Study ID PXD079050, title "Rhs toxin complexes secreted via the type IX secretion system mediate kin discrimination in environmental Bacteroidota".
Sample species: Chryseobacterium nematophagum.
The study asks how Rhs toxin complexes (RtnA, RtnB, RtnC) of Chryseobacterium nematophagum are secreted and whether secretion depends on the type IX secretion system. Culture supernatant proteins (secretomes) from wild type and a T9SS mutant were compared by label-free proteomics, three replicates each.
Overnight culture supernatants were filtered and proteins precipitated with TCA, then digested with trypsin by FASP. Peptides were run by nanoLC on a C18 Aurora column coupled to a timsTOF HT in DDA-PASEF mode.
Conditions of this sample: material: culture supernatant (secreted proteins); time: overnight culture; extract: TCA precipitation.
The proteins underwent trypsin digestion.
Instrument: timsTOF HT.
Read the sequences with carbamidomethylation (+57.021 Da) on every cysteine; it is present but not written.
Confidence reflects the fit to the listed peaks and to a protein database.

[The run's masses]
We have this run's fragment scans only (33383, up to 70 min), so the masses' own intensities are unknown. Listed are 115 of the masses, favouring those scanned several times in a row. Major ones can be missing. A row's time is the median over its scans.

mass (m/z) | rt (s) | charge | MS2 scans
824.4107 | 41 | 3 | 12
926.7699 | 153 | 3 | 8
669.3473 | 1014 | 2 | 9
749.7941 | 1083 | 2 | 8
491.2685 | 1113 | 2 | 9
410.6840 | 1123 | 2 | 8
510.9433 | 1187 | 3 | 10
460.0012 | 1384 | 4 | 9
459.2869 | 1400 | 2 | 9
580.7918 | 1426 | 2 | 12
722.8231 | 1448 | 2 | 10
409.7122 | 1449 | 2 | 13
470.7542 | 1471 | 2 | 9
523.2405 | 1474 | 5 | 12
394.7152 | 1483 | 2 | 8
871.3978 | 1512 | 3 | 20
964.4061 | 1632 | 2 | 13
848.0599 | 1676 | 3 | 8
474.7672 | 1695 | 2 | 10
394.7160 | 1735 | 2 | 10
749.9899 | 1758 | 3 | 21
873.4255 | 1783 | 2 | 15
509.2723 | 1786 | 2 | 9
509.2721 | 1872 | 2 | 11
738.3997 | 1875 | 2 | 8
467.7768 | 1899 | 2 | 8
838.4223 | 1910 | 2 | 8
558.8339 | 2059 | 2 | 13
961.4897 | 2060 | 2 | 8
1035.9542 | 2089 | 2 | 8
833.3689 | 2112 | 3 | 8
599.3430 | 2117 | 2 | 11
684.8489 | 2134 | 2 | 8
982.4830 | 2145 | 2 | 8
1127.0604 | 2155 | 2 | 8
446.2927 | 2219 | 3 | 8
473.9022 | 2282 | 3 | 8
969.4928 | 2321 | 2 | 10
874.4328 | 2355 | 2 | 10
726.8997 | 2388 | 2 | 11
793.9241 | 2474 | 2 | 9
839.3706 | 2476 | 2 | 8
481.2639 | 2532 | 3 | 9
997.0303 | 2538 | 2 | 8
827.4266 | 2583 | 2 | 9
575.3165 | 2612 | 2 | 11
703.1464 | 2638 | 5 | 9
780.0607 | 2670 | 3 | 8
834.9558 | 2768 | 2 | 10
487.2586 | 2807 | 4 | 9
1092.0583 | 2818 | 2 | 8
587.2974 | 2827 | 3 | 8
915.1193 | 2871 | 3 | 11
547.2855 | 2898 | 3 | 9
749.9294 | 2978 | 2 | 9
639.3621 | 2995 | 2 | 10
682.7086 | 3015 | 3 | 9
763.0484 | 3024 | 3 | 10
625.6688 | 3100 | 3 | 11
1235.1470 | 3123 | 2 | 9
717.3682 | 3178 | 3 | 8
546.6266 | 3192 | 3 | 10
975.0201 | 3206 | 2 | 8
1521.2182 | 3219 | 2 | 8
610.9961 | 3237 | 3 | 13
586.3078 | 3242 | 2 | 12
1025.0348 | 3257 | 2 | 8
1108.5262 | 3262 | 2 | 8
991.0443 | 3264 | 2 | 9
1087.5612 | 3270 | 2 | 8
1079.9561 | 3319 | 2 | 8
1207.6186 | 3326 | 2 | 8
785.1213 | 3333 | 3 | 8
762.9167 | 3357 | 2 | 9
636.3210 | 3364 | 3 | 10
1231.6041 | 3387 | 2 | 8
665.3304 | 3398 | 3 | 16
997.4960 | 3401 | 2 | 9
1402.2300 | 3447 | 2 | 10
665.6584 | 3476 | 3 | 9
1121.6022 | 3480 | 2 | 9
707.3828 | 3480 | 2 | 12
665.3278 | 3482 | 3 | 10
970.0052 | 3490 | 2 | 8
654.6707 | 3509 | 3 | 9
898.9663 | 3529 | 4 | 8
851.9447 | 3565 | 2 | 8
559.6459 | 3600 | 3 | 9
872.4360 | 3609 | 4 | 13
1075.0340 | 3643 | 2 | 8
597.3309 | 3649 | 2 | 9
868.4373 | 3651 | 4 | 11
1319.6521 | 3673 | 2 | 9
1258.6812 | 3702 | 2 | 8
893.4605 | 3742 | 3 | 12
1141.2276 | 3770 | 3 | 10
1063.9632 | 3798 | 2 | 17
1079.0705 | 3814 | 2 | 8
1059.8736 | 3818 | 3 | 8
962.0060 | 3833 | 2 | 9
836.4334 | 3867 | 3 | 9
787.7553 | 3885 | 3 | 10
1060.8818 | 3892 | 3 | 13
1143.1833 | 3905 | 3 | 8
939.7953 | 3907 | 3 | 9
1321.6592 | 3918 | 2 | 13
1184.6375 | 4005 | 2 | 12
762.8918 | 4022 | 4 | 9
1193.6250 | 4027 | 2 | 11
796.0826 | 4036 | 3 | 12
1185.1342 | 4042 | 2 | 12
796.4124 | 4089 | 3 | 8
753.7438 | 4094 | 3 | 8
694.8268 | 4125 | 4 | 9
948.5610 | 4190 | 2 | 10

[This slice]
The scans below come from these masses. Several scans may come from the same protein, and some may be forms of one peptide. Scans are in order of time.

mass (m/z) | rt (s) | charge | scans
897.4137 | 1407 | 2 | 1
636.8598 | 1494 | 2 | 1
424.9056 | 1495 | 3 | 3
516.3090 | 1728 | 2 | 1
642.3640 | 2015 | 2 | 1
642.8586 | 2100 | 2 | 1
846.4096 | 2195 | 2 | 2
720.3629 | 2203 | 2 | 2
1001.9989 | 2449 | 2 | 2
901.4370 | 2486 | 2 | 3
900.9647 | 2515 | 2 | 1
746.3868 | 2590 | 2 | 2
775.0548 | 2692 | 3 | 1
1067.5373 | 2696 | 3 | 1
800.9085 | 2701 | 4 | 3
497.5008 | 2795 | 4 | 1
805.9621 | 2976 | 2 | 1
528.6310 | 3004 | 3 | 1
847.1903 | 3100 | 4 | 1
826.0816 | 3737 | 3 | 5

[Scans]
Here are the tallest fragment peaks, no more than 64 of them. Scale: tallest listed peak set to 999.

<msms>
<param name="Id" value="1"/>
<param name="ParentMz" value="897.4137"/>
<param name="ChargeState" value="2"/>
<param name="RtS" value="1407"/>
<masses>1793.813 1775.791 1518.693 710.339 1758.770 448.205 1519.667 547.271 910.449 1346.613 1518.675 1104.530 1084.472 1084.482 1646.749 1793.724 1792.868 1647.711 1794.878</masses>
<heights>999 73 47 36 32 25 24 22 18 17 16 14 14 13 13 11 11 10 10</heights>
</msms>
Candidates, best first:
1. FQGGDNAGHTVYVGDEK: 90%
Ions assigned: y4+ at 448.205, y5+ at 547.271, y6+ at 710.339, y8+ at 910.449, b11+ at 1084.482, y10+ at 1104.530, b13+ at 1346.613, b15+ at 1518.675, b15+ iso1 at 1519.667, y16+ at 1646.749, b16+ at 1647.711, prec+ at 1793.813

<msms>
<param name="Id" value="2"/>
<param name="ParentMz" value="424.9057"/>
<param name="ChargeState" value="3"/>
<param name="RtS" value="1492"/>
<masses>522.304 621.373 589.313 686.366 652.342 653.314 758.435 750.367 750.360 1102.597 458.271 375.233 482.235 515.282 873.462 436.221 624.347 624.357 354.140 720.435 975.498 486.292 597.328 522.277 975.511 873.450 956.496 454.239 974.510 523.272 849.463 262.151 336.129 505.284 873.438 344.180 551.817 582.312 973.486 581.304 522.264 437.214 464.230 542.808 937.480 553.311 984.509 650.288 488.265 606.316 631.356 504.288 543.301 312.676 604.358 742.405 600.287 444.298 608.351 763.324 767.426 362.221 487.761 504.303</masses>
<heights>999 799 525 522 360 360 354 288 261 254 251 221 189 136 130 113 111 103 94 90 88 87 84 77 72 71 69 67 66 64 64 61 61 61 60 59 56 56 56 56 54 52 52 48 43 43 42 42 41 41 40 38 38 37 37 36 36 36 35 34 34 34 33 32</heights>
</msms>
Candidates, best first:
1. GLKTDHVFISR: 99%
Ions assigned: y2+ at 262.151, int. TDH-H2O at 336.129, int. TDH at 354.140, y3+ at 375.233, int. KTDH at 482.235, y8++ at 487.761, y4-H2O+ at 504.288, y4-NH3+ at 505.284, b5+ at 515.282, y4+ at 522.304, y9-H2O++ at 542.808, y9-NH3++ at 543.301, y10++ at 608.351, y5+ at 621.373, a6+ at 624.347, b6+ at 652.342, y6+ at 758.435, y7+ at 873.462, y8-H2O+ at 956.496, y8+ at 974.510, y8+ iso1 at 975.511, y9+ at 1102.597

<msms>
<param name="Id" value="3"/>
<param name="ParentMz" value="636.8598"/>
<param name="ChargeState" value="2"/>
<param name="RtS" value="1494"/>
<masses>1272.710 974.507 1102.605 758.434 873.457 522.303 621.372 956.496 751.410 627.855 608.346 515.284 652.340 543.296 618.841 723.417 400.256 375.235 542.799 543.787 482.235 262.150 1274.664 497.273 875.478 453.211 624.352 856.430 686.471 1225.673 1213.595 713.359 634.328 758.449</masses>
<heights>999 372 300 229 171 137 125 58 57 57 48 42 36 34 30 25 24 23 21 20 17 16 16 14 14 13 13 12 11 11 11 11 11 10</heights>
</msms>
Same neutral mass as scan 2, at another charge and at about the same time. Recurring here: scan 2's y3+, y4+, y5+, y6+, y7+, y8+, y9+ and y10++.
Candidates, best first:
1. GLKTDHVFISR: 99%
Ions assigned: y2+ at 262.150, y3+ at 375.235, b4+ at 400.256, int. TDHV at 453.211, int. KTDH at 482.235, b5-H2O+ at 497.273, b5+ at 515.284, y4+ at 522.303, y9-H2O++ at 542.799, y9-NH3++ at 543.296, y10++ at 608.346, y5+ at 621.372, prec-H2O++ at 627.855, b6-H2O+ at 634.328, b6+ at 652.340, a7+ at 723.417, b7+ at 751.410, y6+ at 758.434, y7-NH3+ at 856.430, y7+ at 873.457, y8-H2O+ at 956.496, y8+ at 974.507, y9+ at 1102.605, prec+ at 1272.710

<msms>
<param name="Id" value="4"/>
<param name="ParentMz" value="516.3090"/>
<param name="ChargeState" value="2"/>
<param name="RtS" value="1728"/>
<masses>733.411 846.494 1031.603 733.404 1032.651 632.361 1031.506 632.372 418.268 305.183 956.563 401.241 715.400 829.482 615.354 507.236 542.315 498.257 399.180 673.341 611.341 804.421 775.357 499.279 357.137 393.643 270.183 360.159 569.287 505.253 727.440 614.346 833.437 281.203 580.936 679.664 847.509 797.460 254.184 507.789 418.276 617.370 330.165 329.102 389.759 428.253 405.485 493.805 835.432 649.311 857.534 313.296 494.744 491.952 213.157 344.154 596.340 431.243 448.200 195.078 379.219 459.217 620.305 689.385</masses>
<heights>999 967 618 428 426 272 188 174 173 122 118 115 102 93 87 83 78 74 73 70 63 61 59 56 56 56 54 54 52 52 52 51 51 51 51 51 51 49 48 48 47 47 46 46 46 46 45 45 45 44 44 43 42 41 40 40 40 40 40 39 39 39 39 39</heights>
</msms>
Candidates, best first:
1. GKITDVLSAK: 99%
Ions assigned: y3+ at 305.183, int. ITD at 330.165, y4-NH3+ at 401.241, y4+ at 418.268, b5-NH3+ at 498.257, prec-NH3++ at 507.789, b6-H2O+ at 596.340, b6+ at 614.346, y6+ at 632.361, y7-H2O+ at 715.400, b7+ at 727.440, y7+ at 733.411, y8+ at 846.494

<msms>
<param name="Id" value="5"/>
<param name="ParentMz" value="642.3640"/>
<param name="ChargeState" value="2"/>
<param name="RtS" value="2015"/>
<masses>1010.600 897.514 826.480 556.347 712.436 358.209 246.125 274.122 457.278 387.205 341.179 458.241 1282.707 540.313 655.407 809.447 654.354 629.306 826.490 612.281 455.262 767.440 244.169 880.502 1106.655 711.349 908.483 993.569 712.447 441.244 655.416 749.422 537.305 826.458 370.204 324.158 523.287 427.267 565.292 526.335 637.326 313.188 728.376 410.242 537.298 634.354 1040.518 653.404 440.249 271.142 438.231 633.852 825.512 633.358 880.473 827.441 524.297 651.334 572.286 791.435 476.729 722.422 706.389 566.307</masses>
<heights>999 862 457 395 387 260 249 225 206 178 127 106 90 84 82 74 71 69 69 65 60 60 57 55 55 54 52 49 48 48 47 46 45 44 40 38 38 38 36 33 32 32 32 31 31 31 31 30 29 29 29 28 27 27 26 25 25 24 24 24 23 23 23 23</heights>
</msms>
Candidates, best first:
1. CIIANGVVVNPK: 99%
Ions assigned: y2+ at 244.169, a2+ at 246.125, int. NGV at 271.142, b2+ at 274.122, int. VVN at 313.188, y3-NH3+ at 341.179, y3+ at 358.209, b3+ at 387.205, int. VVNP at 410.242, y4-NH3+ at 440.249, y4+ at 457.278, b4+ at 458.241, y5+ at 556.347, b5+ at 572.286, b6-NH3+ at 612.281, b6+ at 629.306, prec-H2O++ at 633.358, prec-NH3++ at 633.852, prec-NH3++ iso1 at 634.354, y6+ at 655.416, b7-NH3+ at 711.349, y7+ at 712.436, b7+ at 728.376, y8+ at 826.480, b8+ at 827.441, y9+ at 897.514, y10-NH3+ at 993.569, y10+ at 1010.600, y11-NH3+ at 1106.655

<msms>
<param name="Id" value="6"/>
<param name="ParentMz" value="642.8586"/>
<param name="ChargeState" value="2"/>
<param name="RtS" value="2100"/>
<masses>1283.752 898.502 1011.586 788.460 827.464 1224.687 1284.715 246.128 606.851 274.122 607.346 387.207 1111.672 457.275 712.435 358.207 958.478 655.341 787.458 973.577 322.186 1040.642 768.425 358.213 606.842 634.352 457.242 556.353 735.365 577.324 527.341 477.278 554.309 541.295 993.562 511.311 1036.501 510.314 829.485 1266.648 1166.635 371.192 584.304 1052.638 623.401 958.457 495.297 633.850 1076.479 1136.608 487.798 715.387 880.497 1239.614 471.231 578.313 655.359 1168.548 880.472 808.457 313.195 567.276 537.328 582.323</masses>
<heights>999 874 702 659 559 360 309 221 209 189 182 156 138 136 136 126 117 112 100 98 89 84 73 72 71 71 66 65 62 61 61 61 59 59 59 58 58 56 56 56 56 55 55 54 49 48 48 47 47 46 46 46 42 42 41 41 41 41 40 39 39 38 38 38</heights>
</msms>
Against scan 5, this peptide measures about 0.99 Da heavier. The peaks in common include that scan's b2+, b3+, y3+, y4+, y5+ and y7+. Moved by the same mass: scan 5's y8+ to 827.464, y9+ to 898.502, y10+ to 1011.586.
Candidates, best first:
1. CIIAN[+0.9840]GVVVNPK: 99%
Ions assigned: a2+ at 246.128, b2+ at 274.122, y3+ at 358.207, int. N[+0.9840]GVV at 371.192, b3+ at 387.207, y4+ at 457.275, y5+ at 556.353, prec-H2O++ at 633.850, prec-H2O++ iso1 at 634.352, y7+ at 712.435, y8+ at 827.464, y9+ at 898.502, y10+ at 1011.586

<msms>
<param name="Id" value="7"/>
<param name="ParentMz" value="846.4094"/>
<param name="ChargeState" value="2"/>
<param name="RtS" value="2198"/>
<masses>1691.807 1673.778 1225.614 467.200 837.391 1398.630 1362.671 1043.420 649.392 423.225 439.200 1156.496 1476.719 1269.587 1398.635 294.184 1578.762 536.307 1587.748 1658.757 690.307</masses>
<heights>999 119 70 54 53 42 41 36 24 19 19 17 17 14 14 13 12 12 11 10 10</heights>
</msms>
Candidates, best first:
1. NTNHPSYNDIIEFK: 99%
Ions assigned: y2+ at 294.184, y3+ at 423.225, b4+ at 467.200, y4+ at 536.307, y5+ at 649.392, int. PSYNDI at 690.307, b9+ at 1043.420, b10+ at 1156.496, y10+ at 1225.614, b11+ at 1269.587, y11+ at 1362.671, b12+ at 1398.630, y12+ at 1476.719, prec+ at 1691.807

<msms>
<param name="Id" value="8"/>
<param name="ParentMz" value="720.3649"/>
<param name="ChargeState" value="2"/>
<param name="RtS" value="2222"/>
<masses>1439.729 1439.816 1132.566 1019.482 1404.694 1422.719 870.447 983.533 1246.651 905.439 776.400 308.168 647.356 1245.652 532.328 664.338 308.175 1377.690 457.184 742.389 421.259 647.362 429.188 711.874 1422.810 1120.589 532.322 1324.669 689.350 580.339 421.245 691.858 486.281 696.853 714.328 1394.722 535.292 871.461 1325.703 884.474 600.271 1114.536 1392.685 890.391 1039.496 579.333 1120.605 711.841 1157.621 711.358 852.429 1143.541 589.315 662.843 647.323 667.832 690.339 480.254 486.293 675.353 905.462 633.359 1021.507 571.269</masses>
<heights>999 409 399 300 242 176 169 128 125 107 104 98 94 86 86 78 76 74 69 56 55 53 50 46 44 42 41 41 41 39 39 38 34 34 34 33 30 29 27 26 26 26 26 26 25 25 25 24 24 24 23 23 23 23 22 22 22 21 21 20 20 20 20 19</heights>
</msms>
Candidates, best first:
1. GHILNEEDLMIR: 90%
Ions assigned: b3+ at 308.168, b4+ at 421.259, y4+ at 532.328, b5+ at 535.292, b6-NH3+ at 647.323, y5+ at 647.356, b6+ at 664.338, y11++ at 691.858, prec-H2O++ at 711.358, y6+ at 776.400, b8-H2O+ at 890.391, y7+ at 905.439, y8+ at 1019.482, b9+ at 1021.507, y9+ at 1132.566, y10+ at 1245.652, y10+ iso1 at 1246.651, prec+ at 1439.729

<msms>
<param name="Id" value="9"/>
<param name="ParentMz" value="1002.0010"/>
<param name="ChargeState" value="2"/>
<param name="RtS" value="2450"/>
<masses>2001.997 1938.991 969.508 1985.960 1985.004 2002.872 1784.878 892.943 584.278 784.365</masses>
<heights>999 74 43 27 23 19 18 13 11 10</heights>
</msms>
Candidates, best first:
1. AFHIDEALNGM[+15.9949]AIDKWR: 60%
2. anything else: 40%
Ions assigned: b5+ at 584.278, b7+ at 784.365, y15++ at 892.943, y15+ at 1784.878

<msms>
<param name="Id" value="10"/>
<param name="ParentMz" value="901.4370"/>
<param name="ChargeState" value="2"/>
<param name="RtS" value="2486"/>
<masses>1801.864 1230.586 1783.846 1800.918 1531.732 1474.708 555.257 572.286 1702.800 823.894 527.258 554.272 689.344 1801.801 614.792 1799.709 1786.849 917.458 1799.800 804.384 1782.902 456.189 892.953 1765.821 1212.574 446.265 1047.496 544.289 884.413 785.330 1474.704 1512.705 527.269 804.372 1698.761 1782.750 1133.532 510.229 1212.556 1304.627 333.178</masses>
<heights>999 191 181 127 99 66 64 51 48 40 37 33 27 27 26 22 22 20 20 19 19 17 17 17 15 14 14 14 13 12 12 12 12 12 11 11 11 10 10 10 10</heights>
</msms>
Candidates, best first:
1. VGNGPFPSELDNELGEK: 99%
Ions assigned: y3+ at 333.178, y4+ at 446.265, a6+ at 544.289, b6-H2O+ at 554.272, b6-NH3+ at 555.257, b6+ at 572.286, y6+ at 689.344, y7+ at 804.372, y8+ at 917.458, y10+ at 1133.532, y11-H2O+ at 1212.574, y11+ at 1230.586, y13+ at 1474.708, y14+ at 1531.732, y16+ at 1702.800, prec+ at 1801.864

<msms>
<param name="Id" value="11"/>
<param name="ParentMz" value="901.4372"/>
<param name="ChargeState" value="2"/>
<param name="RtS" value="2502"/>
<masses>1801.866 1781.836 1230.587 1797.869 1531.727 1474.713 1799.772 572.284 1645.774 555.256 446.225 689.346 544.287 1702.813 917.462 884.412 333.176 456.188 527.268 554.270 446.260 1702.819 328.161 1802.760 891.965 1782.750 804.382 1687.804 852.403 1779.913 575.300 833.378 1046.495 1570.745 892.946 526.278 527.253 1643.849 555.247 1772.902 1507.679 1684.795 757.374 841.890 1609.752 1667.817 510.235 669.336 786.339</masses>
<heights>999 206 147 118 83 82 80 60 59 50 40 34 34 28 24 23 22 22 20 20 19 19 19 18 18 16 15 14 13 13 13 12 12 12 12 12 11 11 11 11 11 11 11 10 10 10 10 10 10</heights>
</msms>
The same precursor as scan 10 and at about the same time. The peaks in common include that scan's y4+, y6+, y7+, y8+, y11+, y13+, y14+ and y16+.
Candidates, best first:
1. VGNGPFPSELDNELGEK: 99%
Ions assigned: b4+ at 328.161, y3+ at 333.176, y4+ at 446.260, a6+ at 544.287, b6-H2O+ at 554.270, b6-NH3+ at 555.256, b6+ at 572.284, y5+ at 575.300, b7+ at 669.336, y6+ at 689.346, y14-H2O++ at 757.374, y7+ at 804.382, y8+ at 917.462, y9+ at 1046.495, y11+ at 1230.587, y13+ at 1474.713, y14+ at 1531.727, y15+ at 1645.774, y16-H2O+ at 1684.795, y16+ at 1702.813, prec+ at 1801.866

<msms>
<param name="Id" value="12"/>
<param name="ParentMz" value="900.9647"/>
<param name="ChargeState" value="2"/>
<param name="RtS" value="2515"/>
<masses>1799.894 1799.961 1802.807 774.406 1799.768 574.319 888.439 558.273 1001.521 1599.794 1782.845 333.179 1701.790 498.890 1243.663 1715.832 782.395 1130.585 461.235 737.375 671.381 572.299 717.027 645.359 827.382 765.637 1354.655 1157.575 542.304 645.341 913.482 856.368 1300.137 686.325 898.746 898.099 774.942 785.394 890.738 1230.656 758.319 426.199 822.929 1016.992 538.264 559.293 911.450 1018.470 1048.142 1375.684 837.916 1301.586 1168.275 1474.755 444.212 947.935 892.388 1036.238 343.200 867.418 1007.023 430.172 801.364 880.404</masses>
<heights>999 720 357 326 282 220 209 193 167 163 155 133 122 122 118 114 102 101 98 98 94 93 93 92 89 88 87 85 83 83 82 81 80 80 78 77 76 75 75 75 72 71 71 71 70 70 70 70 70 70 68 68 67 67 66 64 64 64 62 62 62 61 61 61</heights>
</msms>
Candidates, best first:
1. IVDTELELNEAIQEGK: 99%
Ions assigned: y3+ at 333.179, y4-NH3+ at 444.212, y4+ at 461.235, b5+ at 558.273, y5+ at 574.319, y6+ at 645.359, y13++ at 737.375, y7+ at 774.406, b7-H2O+ at 782.395, y8+ at 888.439, b8+ at 913.482, y9+ at 1001.521, y10+ at 1130.585, y11+ at 1243.663

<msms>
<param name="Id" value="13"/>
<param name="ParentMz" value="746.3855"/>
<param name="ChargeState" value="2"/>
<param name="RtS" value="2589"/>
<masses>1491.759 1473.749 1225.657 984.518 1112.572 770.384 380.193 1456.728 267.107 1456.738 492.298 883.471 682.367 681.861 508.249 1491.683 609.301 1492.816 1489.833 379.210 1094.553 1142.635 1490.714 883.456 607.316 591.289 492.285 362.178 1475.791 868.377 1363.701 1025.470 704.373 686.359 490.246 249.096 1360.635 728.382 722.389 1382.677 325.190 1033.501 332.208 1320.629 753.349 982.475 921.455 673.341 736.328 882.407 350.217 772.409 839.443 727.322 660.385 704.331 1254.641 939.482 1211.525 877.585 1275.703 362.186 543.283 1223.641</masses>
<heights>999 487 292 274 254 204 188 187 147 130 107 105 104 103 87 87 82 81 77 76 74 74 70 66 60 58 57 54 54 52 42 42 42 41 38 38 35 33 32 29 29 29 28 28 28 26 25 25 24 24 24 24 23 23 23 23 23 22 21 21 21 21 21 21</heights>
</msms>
Candidates, best first:
1. EHLQTLYDLGFR: 99%
Ions assigned: b2-H2O+ at 249.096, b2+ at 267.107, b3-H2O+ at 362.186, y3+ at 379.210, b3+ at 380.193, b4-H2O+ at 490.246, y4+ at 492.298, b4+ at 508.249, b5-H2O+ at 591.289, y5+ at 607.316, b5+ at 609.301, y11-NH3++ at 673.341, y11++ at 681.861, y11++ iso1 at 682.367, b6-H2O+ at 704.373, b6+ at 722.389, y6-NH3+ at 753.349, y6+ at 770.384, y7+ at 883.471, b8-H2O+ at 982.475, y8+ at 984.518, y9-H2O+ at 1094.553, y9+ at 1112.572, y10+ at 1225.657, prec+ at 1491.759

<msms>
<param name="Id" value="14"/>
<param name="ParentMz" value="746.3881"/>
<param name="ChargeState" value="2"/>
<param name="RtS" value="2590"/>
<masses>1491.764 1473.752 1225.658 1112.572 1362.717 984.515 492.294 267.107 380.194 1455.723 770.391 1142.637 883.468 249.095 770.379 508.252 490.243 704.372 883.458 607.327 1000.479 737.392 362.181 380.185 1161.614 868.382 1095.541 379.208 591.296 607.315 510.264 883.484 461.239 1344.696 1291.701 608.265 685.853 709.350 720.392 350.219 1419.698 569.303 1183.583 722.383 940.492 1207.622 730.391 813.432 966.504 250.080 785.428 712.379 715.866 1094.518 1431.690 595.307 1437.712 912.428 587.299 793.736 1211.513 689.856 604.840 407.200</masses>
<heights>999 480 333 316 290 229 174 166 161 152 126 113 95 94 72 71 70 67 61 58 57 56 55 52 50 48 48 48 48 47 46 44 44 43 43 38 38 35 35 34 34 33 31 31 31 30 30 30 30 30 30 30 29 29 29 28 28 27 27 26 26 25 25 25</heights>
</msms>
The same precursor as scan 13 and at about the same time. Shared peaks include that scan's y3+, y4+, y5+, y6+, y7+, y8+, y9+ and y10+.
Candidates, best first:
1. EHLQTLYDLGFR: 99%
Ions assigned: b2-H2O+ at 249.095, b2+ at 267.107, b3-H2O+ at 362.181, y3+ at 379.208, b3+ at 380.194, b4-H2O+ at 490.243, y4+ at 492.294, b4+ at 508.252, y5+ at 607.315, b6-H2O+ at 704.372, b6+ at 722.383, y6+ at 770.379, y7+ at 883.468, y8-H2O+ at 966.504, y8+ at 984.515, b8+ at 1000.479, b9-H2O+ at 1095.541, y9+ at 1112.572, y10+ at 1225.658, y11-H2O+ at 1344.696, y11+ at 1362.717, prec+ at 1491.764

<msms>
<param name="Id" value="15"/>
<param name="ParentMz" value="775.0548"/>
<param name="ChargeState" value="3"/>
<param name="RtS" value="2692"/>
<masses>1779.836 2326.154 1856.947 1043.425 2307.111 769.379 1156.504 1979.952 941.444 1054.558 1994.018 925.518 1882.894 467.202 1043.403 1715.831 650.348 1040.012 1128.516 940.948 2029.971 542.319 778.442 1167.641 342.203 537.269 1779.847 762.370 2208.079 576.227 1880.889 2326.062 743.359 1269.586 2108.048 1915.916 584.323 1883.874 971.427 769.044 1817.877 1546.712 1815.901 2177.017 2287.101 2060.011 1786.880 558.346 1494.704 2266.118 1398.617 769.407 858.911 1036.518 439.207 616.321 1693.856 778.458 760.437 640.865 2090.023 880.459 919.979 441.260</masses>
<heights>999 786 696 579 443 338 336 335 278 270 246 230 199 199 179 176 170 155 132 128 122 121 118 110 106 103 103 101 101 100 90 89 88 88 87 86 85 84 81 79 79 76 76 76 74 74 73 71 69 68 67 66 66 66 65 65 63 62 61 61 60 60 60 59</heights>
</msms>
Relative to scan 7, this peptide measures about 631.34 Da heavier. Shared peaks include that scan's b4+, b9+, b10+, b11+ and b12+. Moved by the same mass: that scan's y2+ to 925.518 (y7+ here), y3+ to 1054.558 (y8+ here), y4+ to 1167.641 (y9+ here), y10+ to 1856.947 (y15+ here), y11+ to 1994.018 (y16+ here).
Candidates, best first:
1. NTNHPSYNDIIEFKLENFK: 99%
Ions assigned: a4+ at 439.207, b4+ at 467.202, y4+ at 537.269, y9++ at 584.323, y10++ at 640.865, y5+ at 650.348, y6-H2O+ at 760.437, prec-H2O+++ at 769.044, prec-NH3+++ at 769.379, y6+ at 778.442, y14++ at 880.459, y15-H2O++ at 919.979, y7+ at 925.518, b9+ at 1043.425, y8+ at 1054.558, a10+ at 1128.516, b10+ at 1156.504, y9+ at 1167.641, b11+ at 1269.586, b12+ at 1398.617, b15+ at 1786.880, y15+ at 1856.947, b16+ at 1915.916, y16+ at 1994.018, b17+ at 2029.971, y17-H2O+ at 2090.023, y17+ at 2108.048, b18+ at 2177.017
Likely interfering peptide: LEVVTPEEYM[+15.9949]GDIVGDLNRR [z=3] - b3+ at 342.203, b5+ at 542.319, y4+ at 558.346, y15+ at 1779.836, y16+ at 1880.889, y17+ at 1979.952

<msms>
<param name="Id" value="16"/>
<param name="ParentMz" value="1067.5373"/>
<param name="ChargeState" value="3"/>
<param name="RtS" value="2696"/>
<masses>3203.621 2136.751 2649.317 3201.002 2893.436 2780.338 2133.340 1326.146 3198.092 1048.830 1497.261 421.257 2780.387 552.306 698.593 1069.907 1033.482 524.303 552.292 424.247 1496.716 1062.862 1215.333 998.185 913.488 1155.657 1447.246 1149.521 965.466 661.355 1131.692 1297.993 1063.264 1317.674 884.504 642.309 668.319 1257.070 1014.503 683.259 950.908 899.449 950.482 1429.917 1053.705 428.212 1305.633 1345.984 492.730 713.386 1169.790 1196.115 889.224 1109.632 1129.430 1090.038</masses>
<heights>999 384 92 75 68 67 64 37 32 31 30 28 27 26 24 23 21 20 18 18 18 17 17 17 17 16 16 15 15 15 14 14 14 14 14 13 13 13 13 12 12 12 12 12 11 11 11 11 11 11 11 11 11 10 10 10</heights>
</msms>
Candidates, best first:
1. AHVIMPYHILLDTYREEEQGGTQIGTTK: 60%
2. anything else: 40%
Ions assigned: b4+ at 421.257, a5+ at 524.303, b5+ at 552.292, y16++ at 899.449, y25++ at 1447.246, y23+ at 2649.317, y24+ at 2780.338, y25+ at 2893.436

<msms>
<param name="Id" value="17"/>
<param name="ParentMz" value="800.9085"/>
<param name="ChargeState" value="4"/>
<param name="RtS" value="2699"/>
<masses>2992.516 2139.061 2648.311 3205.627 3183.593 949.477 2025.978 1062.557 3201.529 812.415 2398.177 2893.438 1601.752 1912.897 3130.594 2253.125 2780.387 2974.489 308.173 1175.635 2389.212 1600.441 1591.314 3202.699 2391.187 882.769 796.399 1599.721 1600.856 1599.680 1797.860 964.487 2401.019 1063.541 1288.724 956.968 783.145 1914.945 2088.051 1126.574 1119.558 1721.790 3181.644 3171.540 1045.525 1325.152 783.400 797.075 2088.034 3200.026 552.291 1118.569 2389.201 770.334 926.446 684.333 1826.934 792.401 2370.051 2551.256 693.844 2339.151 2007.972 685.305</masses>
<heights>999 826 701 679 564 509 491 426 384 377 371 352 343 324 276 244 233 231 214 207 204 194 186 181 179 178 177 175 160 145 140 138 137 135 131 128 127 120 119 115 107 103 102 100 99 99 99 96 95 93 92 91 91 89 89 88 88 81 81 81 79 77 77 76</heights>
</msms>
Candidates, best first:
1. AHVIMPYHILLDTYREEEQGGTQIGTTK: 90%
Ions assigned: b3+ at 308.173, b5+ at 552.291, y27++++ at 783.145, y27++++ iso1 at 783.400, prec-H2O++++ at 796.399, y21+++ at 797.075, b7+ at 812.415, b8+ at 949.477, b9+ at 1062.557, y11+ at 1119.558, y20++ at 1126.574, b10+ at 1175.635, b11+ at 1288.724, y23++ at 1325.152, y16+ at 1797.860, y17+ at 1912.897, y18-H2O+ at 2007.972, y18+ at 2025.978, y19+ at 2139.061, b19+ at 2339.151, y21+ at 2389.201, y24+ at 2780.387, y25+ at 2893.438, y26-H2O+ at 2974.489, y26+ at 2992.516

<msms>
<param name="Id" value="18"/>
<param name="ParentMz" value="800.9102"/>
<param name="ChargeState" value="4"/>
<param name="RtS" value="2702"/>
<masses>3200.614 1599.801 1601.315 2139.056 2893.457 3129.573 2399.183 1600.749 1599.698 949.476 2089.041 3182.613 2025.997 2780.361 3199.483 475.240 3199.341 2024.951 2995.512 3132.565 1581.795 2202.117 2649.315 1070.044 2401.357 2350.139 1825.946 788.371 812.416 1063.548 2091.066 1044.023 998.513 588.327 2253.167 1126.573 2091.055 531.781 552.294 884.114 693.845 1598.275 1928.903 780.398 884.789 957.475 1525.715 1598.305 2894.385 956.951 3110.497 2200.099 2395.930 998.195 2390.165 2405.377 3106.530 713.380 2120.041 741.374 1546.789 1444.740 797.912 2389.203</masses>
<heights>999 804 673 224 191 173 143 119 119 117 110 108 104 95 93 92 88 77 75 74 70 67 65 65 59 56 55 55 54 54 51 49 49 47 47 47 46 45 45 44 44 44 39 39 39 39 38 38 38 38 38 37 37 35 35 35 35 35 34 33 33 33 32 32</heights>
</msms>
Same precursor as scan 17 and at about the same time. Shared peaks include that scan's b7+, b8+, y18+, y19+, y20++, y21+, y24+ and y25+.
Candidates, best first:
1. AHVIMPYHILLDTYREEEQGGTQIGTTK: 90%
Ions assigned: b8++ at 475.240, b9++ at 531.781, b5+ at 552.294, b10++ at 588.327, b19+++ at 780.398, b7+ at 812.416, b8+ at 949.476, y17++ at 956.951, y19++ at 1070.044, y20++ at 1126.573, y18+ at 2025.997, y19+ at 2139.056, y21+ at 2389.203, y23+ at 2649.315, y24+ at 2780.361, y25+ at 2893.457, y27+ at 3129.573, prec+ at 3200.614

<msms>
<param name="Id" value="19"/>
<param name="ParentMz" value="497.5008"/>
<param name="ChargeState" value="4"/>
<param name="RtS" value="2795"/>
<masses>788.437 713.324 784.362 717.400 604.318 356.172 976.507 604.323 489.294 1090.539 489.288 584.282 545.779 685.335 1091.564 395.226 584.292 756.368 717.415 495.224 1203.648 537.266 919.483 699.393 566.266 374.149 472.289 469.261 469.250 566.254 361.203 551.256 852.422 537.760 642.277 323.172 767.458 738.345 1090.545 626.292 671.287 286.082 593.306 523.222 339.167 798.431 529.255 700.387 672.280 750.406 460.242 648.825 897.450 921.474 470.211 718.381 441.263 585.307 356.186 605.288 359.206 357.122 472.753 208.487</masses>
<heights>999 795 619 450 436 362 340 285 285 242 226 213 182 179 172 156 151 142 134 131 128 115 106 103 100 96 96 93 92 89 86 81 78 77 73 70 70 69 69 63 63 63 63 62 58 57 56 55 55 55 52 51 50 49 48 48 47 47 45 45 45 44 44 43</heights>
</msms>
Candidates, best first:
1. AFHIDEALNGMAIDKWR: 99%
Ions assigned: b3+ at 356.172, y5++ at 359.206, y2+ at 361.203, int. NGMA at 374.149, a4+ at 441.263, y7++ at 460.242, b4+ at 469.250, y3+ at 489.294, y9-NH3++ at 537.266, y9++ at 545.779, b5-H2O+ at 566.266, b5+ at 584.282, y10-H2O++ at 593.306, y4+ at 604.318, a6+ at 685.335, y5-H2O+ at 699.393, y5-NH3+ at 700.387, b6+ at 713.324, y5+ at 717.400, a7+ at 756.368, b7+ at 784.362, y6+ at 788.437, b8+ at 897.450, y7+ at 919.483, y8+ at 976.507, y9+ at 1090.545, y10+ at 1203.648

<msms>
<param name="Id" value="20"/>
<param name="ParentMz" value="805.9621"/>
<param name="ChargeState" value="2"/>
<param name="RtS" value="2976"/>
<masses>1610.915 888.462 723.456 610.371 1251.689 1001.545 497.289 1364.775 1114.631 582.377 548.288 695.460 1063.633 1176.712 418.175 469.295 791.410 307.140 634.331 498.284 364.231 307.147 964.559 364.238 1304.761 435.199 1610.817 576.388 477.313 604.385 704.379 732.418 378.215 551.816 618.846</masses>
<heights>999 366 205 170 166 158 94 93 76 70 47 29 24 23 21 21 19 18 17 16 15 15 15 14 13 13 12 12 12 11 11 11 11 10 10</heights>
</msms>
Candidates, best first:
1. FVLHLLPSGVLQCK: 99%
Ions assigned: y2+ at 307.147, y3-NH3+ at 418.175, y3+ at 435.199, a4+ at 469.295, b4+ at 497.289, y4+ at 548.288, a5+ at 582.377, b5+ at 610.371, a6+ at 695.460, y6+ at 704.379, b6+ at 723.456, y13++ at 732.418, y7+ at 791.410, y8+ at 888.462, b9+ at 964.559, y9+ at 1001.545, b10+ at 1063.633, y10+ at 1114.631, b11+ at 1176.712, y11+ at 1251.689, b12+ at 1304.761, y12+ at 1364.775, prec+ at 1610.915

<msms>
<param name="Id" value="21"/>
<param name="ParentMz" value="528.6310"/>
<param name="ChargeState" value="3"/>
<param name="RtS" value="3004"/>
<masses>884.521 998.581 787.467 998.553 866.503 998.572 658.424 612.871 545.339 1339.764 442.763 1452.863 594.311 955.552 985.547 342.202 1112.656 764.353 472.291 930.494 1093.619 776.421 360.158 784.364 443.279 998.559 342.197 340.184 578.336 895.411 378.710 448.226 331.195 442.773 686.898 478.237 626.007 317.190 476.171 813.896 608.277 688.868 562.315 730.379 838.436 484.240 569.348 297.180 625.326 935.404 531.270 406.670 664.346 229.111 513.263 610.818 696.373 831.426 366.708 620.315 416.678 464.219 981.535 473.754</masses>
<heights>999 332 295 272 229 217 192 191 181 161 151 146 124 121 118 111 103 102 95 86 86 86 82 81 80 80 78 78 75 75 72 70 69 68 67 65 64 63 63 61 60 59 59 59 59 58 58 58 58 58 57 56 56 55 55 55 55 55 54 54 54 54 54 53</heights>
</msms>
Candidates, best first:
1. MIDLLNPEILREK: 99%
Ions assigned: int. PEI at 340.184, int. IDL at 342.202, b3+ at 360.158, y7++ at 442.763, y4+ at 545.339, y10++ at 612.871, y5+ at 658.424, y6+ at 787.467, y7-H2O+ at 866.503, y7+ at 884.521, y8-NH3+ at 981.535, y8+ at 998.559, y11+ at 1339.764

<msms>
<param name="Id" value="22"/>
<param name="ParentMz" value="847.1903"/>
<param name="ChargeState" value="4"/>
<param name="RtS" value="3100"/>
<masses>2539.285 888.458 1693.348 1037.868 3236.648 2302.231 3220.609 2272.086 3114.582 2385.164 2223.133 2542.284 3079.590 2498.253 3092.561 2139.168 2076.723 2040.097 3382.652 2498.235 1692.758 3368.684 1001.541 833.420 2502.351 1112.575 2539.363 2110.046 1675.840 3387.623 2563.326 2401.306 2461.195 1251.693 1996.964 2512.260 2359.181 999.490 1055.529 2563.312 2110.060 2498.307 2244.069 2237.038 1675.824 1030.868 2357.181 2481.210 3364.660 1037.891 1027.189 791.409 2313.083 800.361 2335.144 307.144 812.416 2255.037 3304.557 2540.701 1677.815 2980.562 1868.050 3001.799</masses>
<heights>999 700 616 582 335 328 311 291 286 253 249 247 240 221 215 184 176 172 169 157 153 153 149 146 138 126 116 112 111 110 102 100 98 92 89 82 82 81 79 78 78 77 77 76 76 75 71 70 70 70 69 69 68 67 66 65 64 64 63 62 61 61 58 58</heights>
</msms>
Relative to scan 1, this peptide measures about 1591.92 Da heavier. Moved by the same mass: that scan's y4+ to 2040.097 (y18+ here), y5+ to 2139.168 (y19+ here), y6+ to 2302.231 (y20+ here), y8+ to 2502.351 (y22+ here).
Candidates, best first:
1. FQGGDNAGHTVYVGDEKFVLHLLPSGVLQCK: 90%
Ions assigned: y2+ at 307.144, y7+ at 791.409, b23+++ at 833.420, y8+ at 888.458, y9+ at 1001.541, b29+++ at 1027.189, y11+ at 1251.693, prec++ at 1693.348, y16+ at 1868.050, y18+ at 2040.097, y19+ at 2139.168, b21+ at 2272.086, y20+ at 2302.231, a22+ at 2357.181, b22+ at 2385.164, y21+ at 2401.306, b23-NH3+ at 2481.210, b23+ at 2498.253, y22+ at 2502.351, b29+ at 3079.590, y29-H2O+ at 3092.561, y30-H2O+ at 3220.609

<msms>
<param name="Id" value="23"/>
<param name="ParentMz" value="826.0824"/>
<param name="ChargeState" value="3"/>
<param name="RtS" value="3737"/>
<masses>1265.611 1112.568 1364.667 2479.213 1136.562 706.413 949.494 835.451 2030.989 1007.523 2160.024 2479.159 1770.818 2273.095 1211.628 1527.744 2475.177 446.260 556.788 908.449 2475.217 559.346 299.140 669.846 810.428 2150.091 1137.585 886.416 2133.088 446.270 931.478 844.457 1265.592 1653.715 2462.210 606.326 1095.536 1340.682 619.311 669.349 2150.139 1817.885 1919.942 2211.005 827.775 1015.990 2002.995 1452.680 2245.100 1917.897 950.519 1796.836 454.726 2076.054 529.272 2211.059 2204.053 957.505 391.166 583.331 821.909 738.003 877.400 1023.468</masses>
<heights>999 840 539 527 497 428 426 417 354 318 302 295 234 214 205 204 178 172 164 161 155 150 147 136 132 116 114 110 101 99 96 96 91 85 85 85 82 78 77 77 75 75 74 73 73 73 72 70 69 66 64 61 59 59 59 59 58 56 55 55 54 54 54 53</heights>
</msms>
Candidates, best first:
1. YYGKPALDVEEVYNEFLEIGK: 99%
Ions assigned: a2+ at 299.140, y4+ at 446.260, b8++ at 454.726, y9++ at 556.788, y5+ at 559.346, y10++ at 606.326, y6+ at 706.413, y7+ at 835.451, b15-NH3++ at 877.400, b8+ at 908.449, y8-H2O+ at 931.478, y8+ at 949.494, b9+ at 1007.523, b17++ at 1015.990, y9-NH3+ at 1095.536, y9+ at 1112.568, b10+ at 1136.562, y10+ at 1211.628, b11+ at 1265.611, y11+ at 1340.682, b12+ at 1364.667, y12-NH3+ at 1452.680, b13+ at 1527.744, b15+ at 1770.818, b16+ at 1917.897, b17+ at 2030.989, y18-NH3+ at 2076.054, y19-NH3+ at 2133.088, y19+ at 2150.091, b18+ at 2160.024, a19+ at 2245.100, b19+ at 2273.095

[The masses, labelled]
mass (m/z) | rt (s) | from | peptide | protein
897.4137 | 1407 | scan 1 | FQGGDNAGHTVYVGDEK | purA
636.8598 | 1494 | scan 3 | GLKTDHVFISR | purA
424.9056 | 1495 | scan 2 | GLKTDHVFISR | purA
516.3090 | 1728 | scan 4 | GKITDVLSAK | purA
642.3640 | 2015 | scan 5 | CIIANGVVVNPK | purA
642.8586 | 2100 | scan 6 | CIIAN[+0.9840]GVVVNPK | purA
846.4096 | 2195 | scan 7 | NTNHPSYNDIIEFK | Uncharacterized protein (A0A3M7LEV2)
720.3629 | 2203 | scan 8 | GHILNEEDLMIR | hemN
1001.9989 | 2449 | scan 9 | AFHIDEALNGM[+15.9949]AIDKWR (uncertain) | Uncharacterized protein (A0A3M7LEV2), if the peptide is right
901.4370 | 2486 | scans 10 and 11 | VGNGPFPSELDNELGEK | purA
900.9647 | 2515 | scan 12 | IVDTELELNEAIQEGK | purA
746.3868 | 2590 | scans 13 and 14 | EHLQTLYDLGFR | hemN
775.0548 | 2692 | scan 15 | NTNHPSYNDIIEFKLENFK | Uncharacterized protein (A0A3M7LEV2)
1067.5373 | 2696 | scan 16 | AHVIMPYHILLDTYREEEQGGTQIGTTK (uncertain) | purA, if the peptide is right
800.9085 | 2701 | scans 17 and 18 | AHVIMPYHILLDTYREEEQGGTQIGTTK | purA
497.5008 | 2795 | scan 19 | AFHIDEALNGMAIDKWR | Uncharacterized protein (A0A3M7LEV2)
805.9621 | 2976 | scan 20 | FVLHLLPSGVLQCK | purA
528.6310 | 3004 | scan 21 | MIDLLNPEILREK | purA
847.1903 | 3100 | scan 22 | FQGGDNAGHTVYVGDEKFVLHLLPSGVLQCK | purA
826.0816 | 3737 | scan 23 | YYGKPALDVEEVYNEFLEIGK | purA

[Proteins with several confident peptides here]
- Scans 1, 2, 3, 4, 5, 6, 10, 11, 12, 17, 18, 20, 21, 22 and 23: 11 peptides of Adenylosuccinate synthetase (purA, A0A3M7L9B8). These scans cover residues 17-26, 33-63, 66-77, 90-100, 102-129, 147-159, 174-194, 200-215 and 272-288 of its 428 residues. Scan 16 may belong here too.
- Scans 7, 15 and 19: 3 peptides of Uncharacterized protein (D1632_00145, A0A3M7LEV2). These scans cover residues 600-635 of its 674 residues. Scan 9 may belong here too.
- Scans 8, 13 and 14: 2 peptides of Coproporphyrinogen-III oxidase (hemN, A0A3M7LB87). These scans cover residues 153-164 and 360-371 of its 452 residues.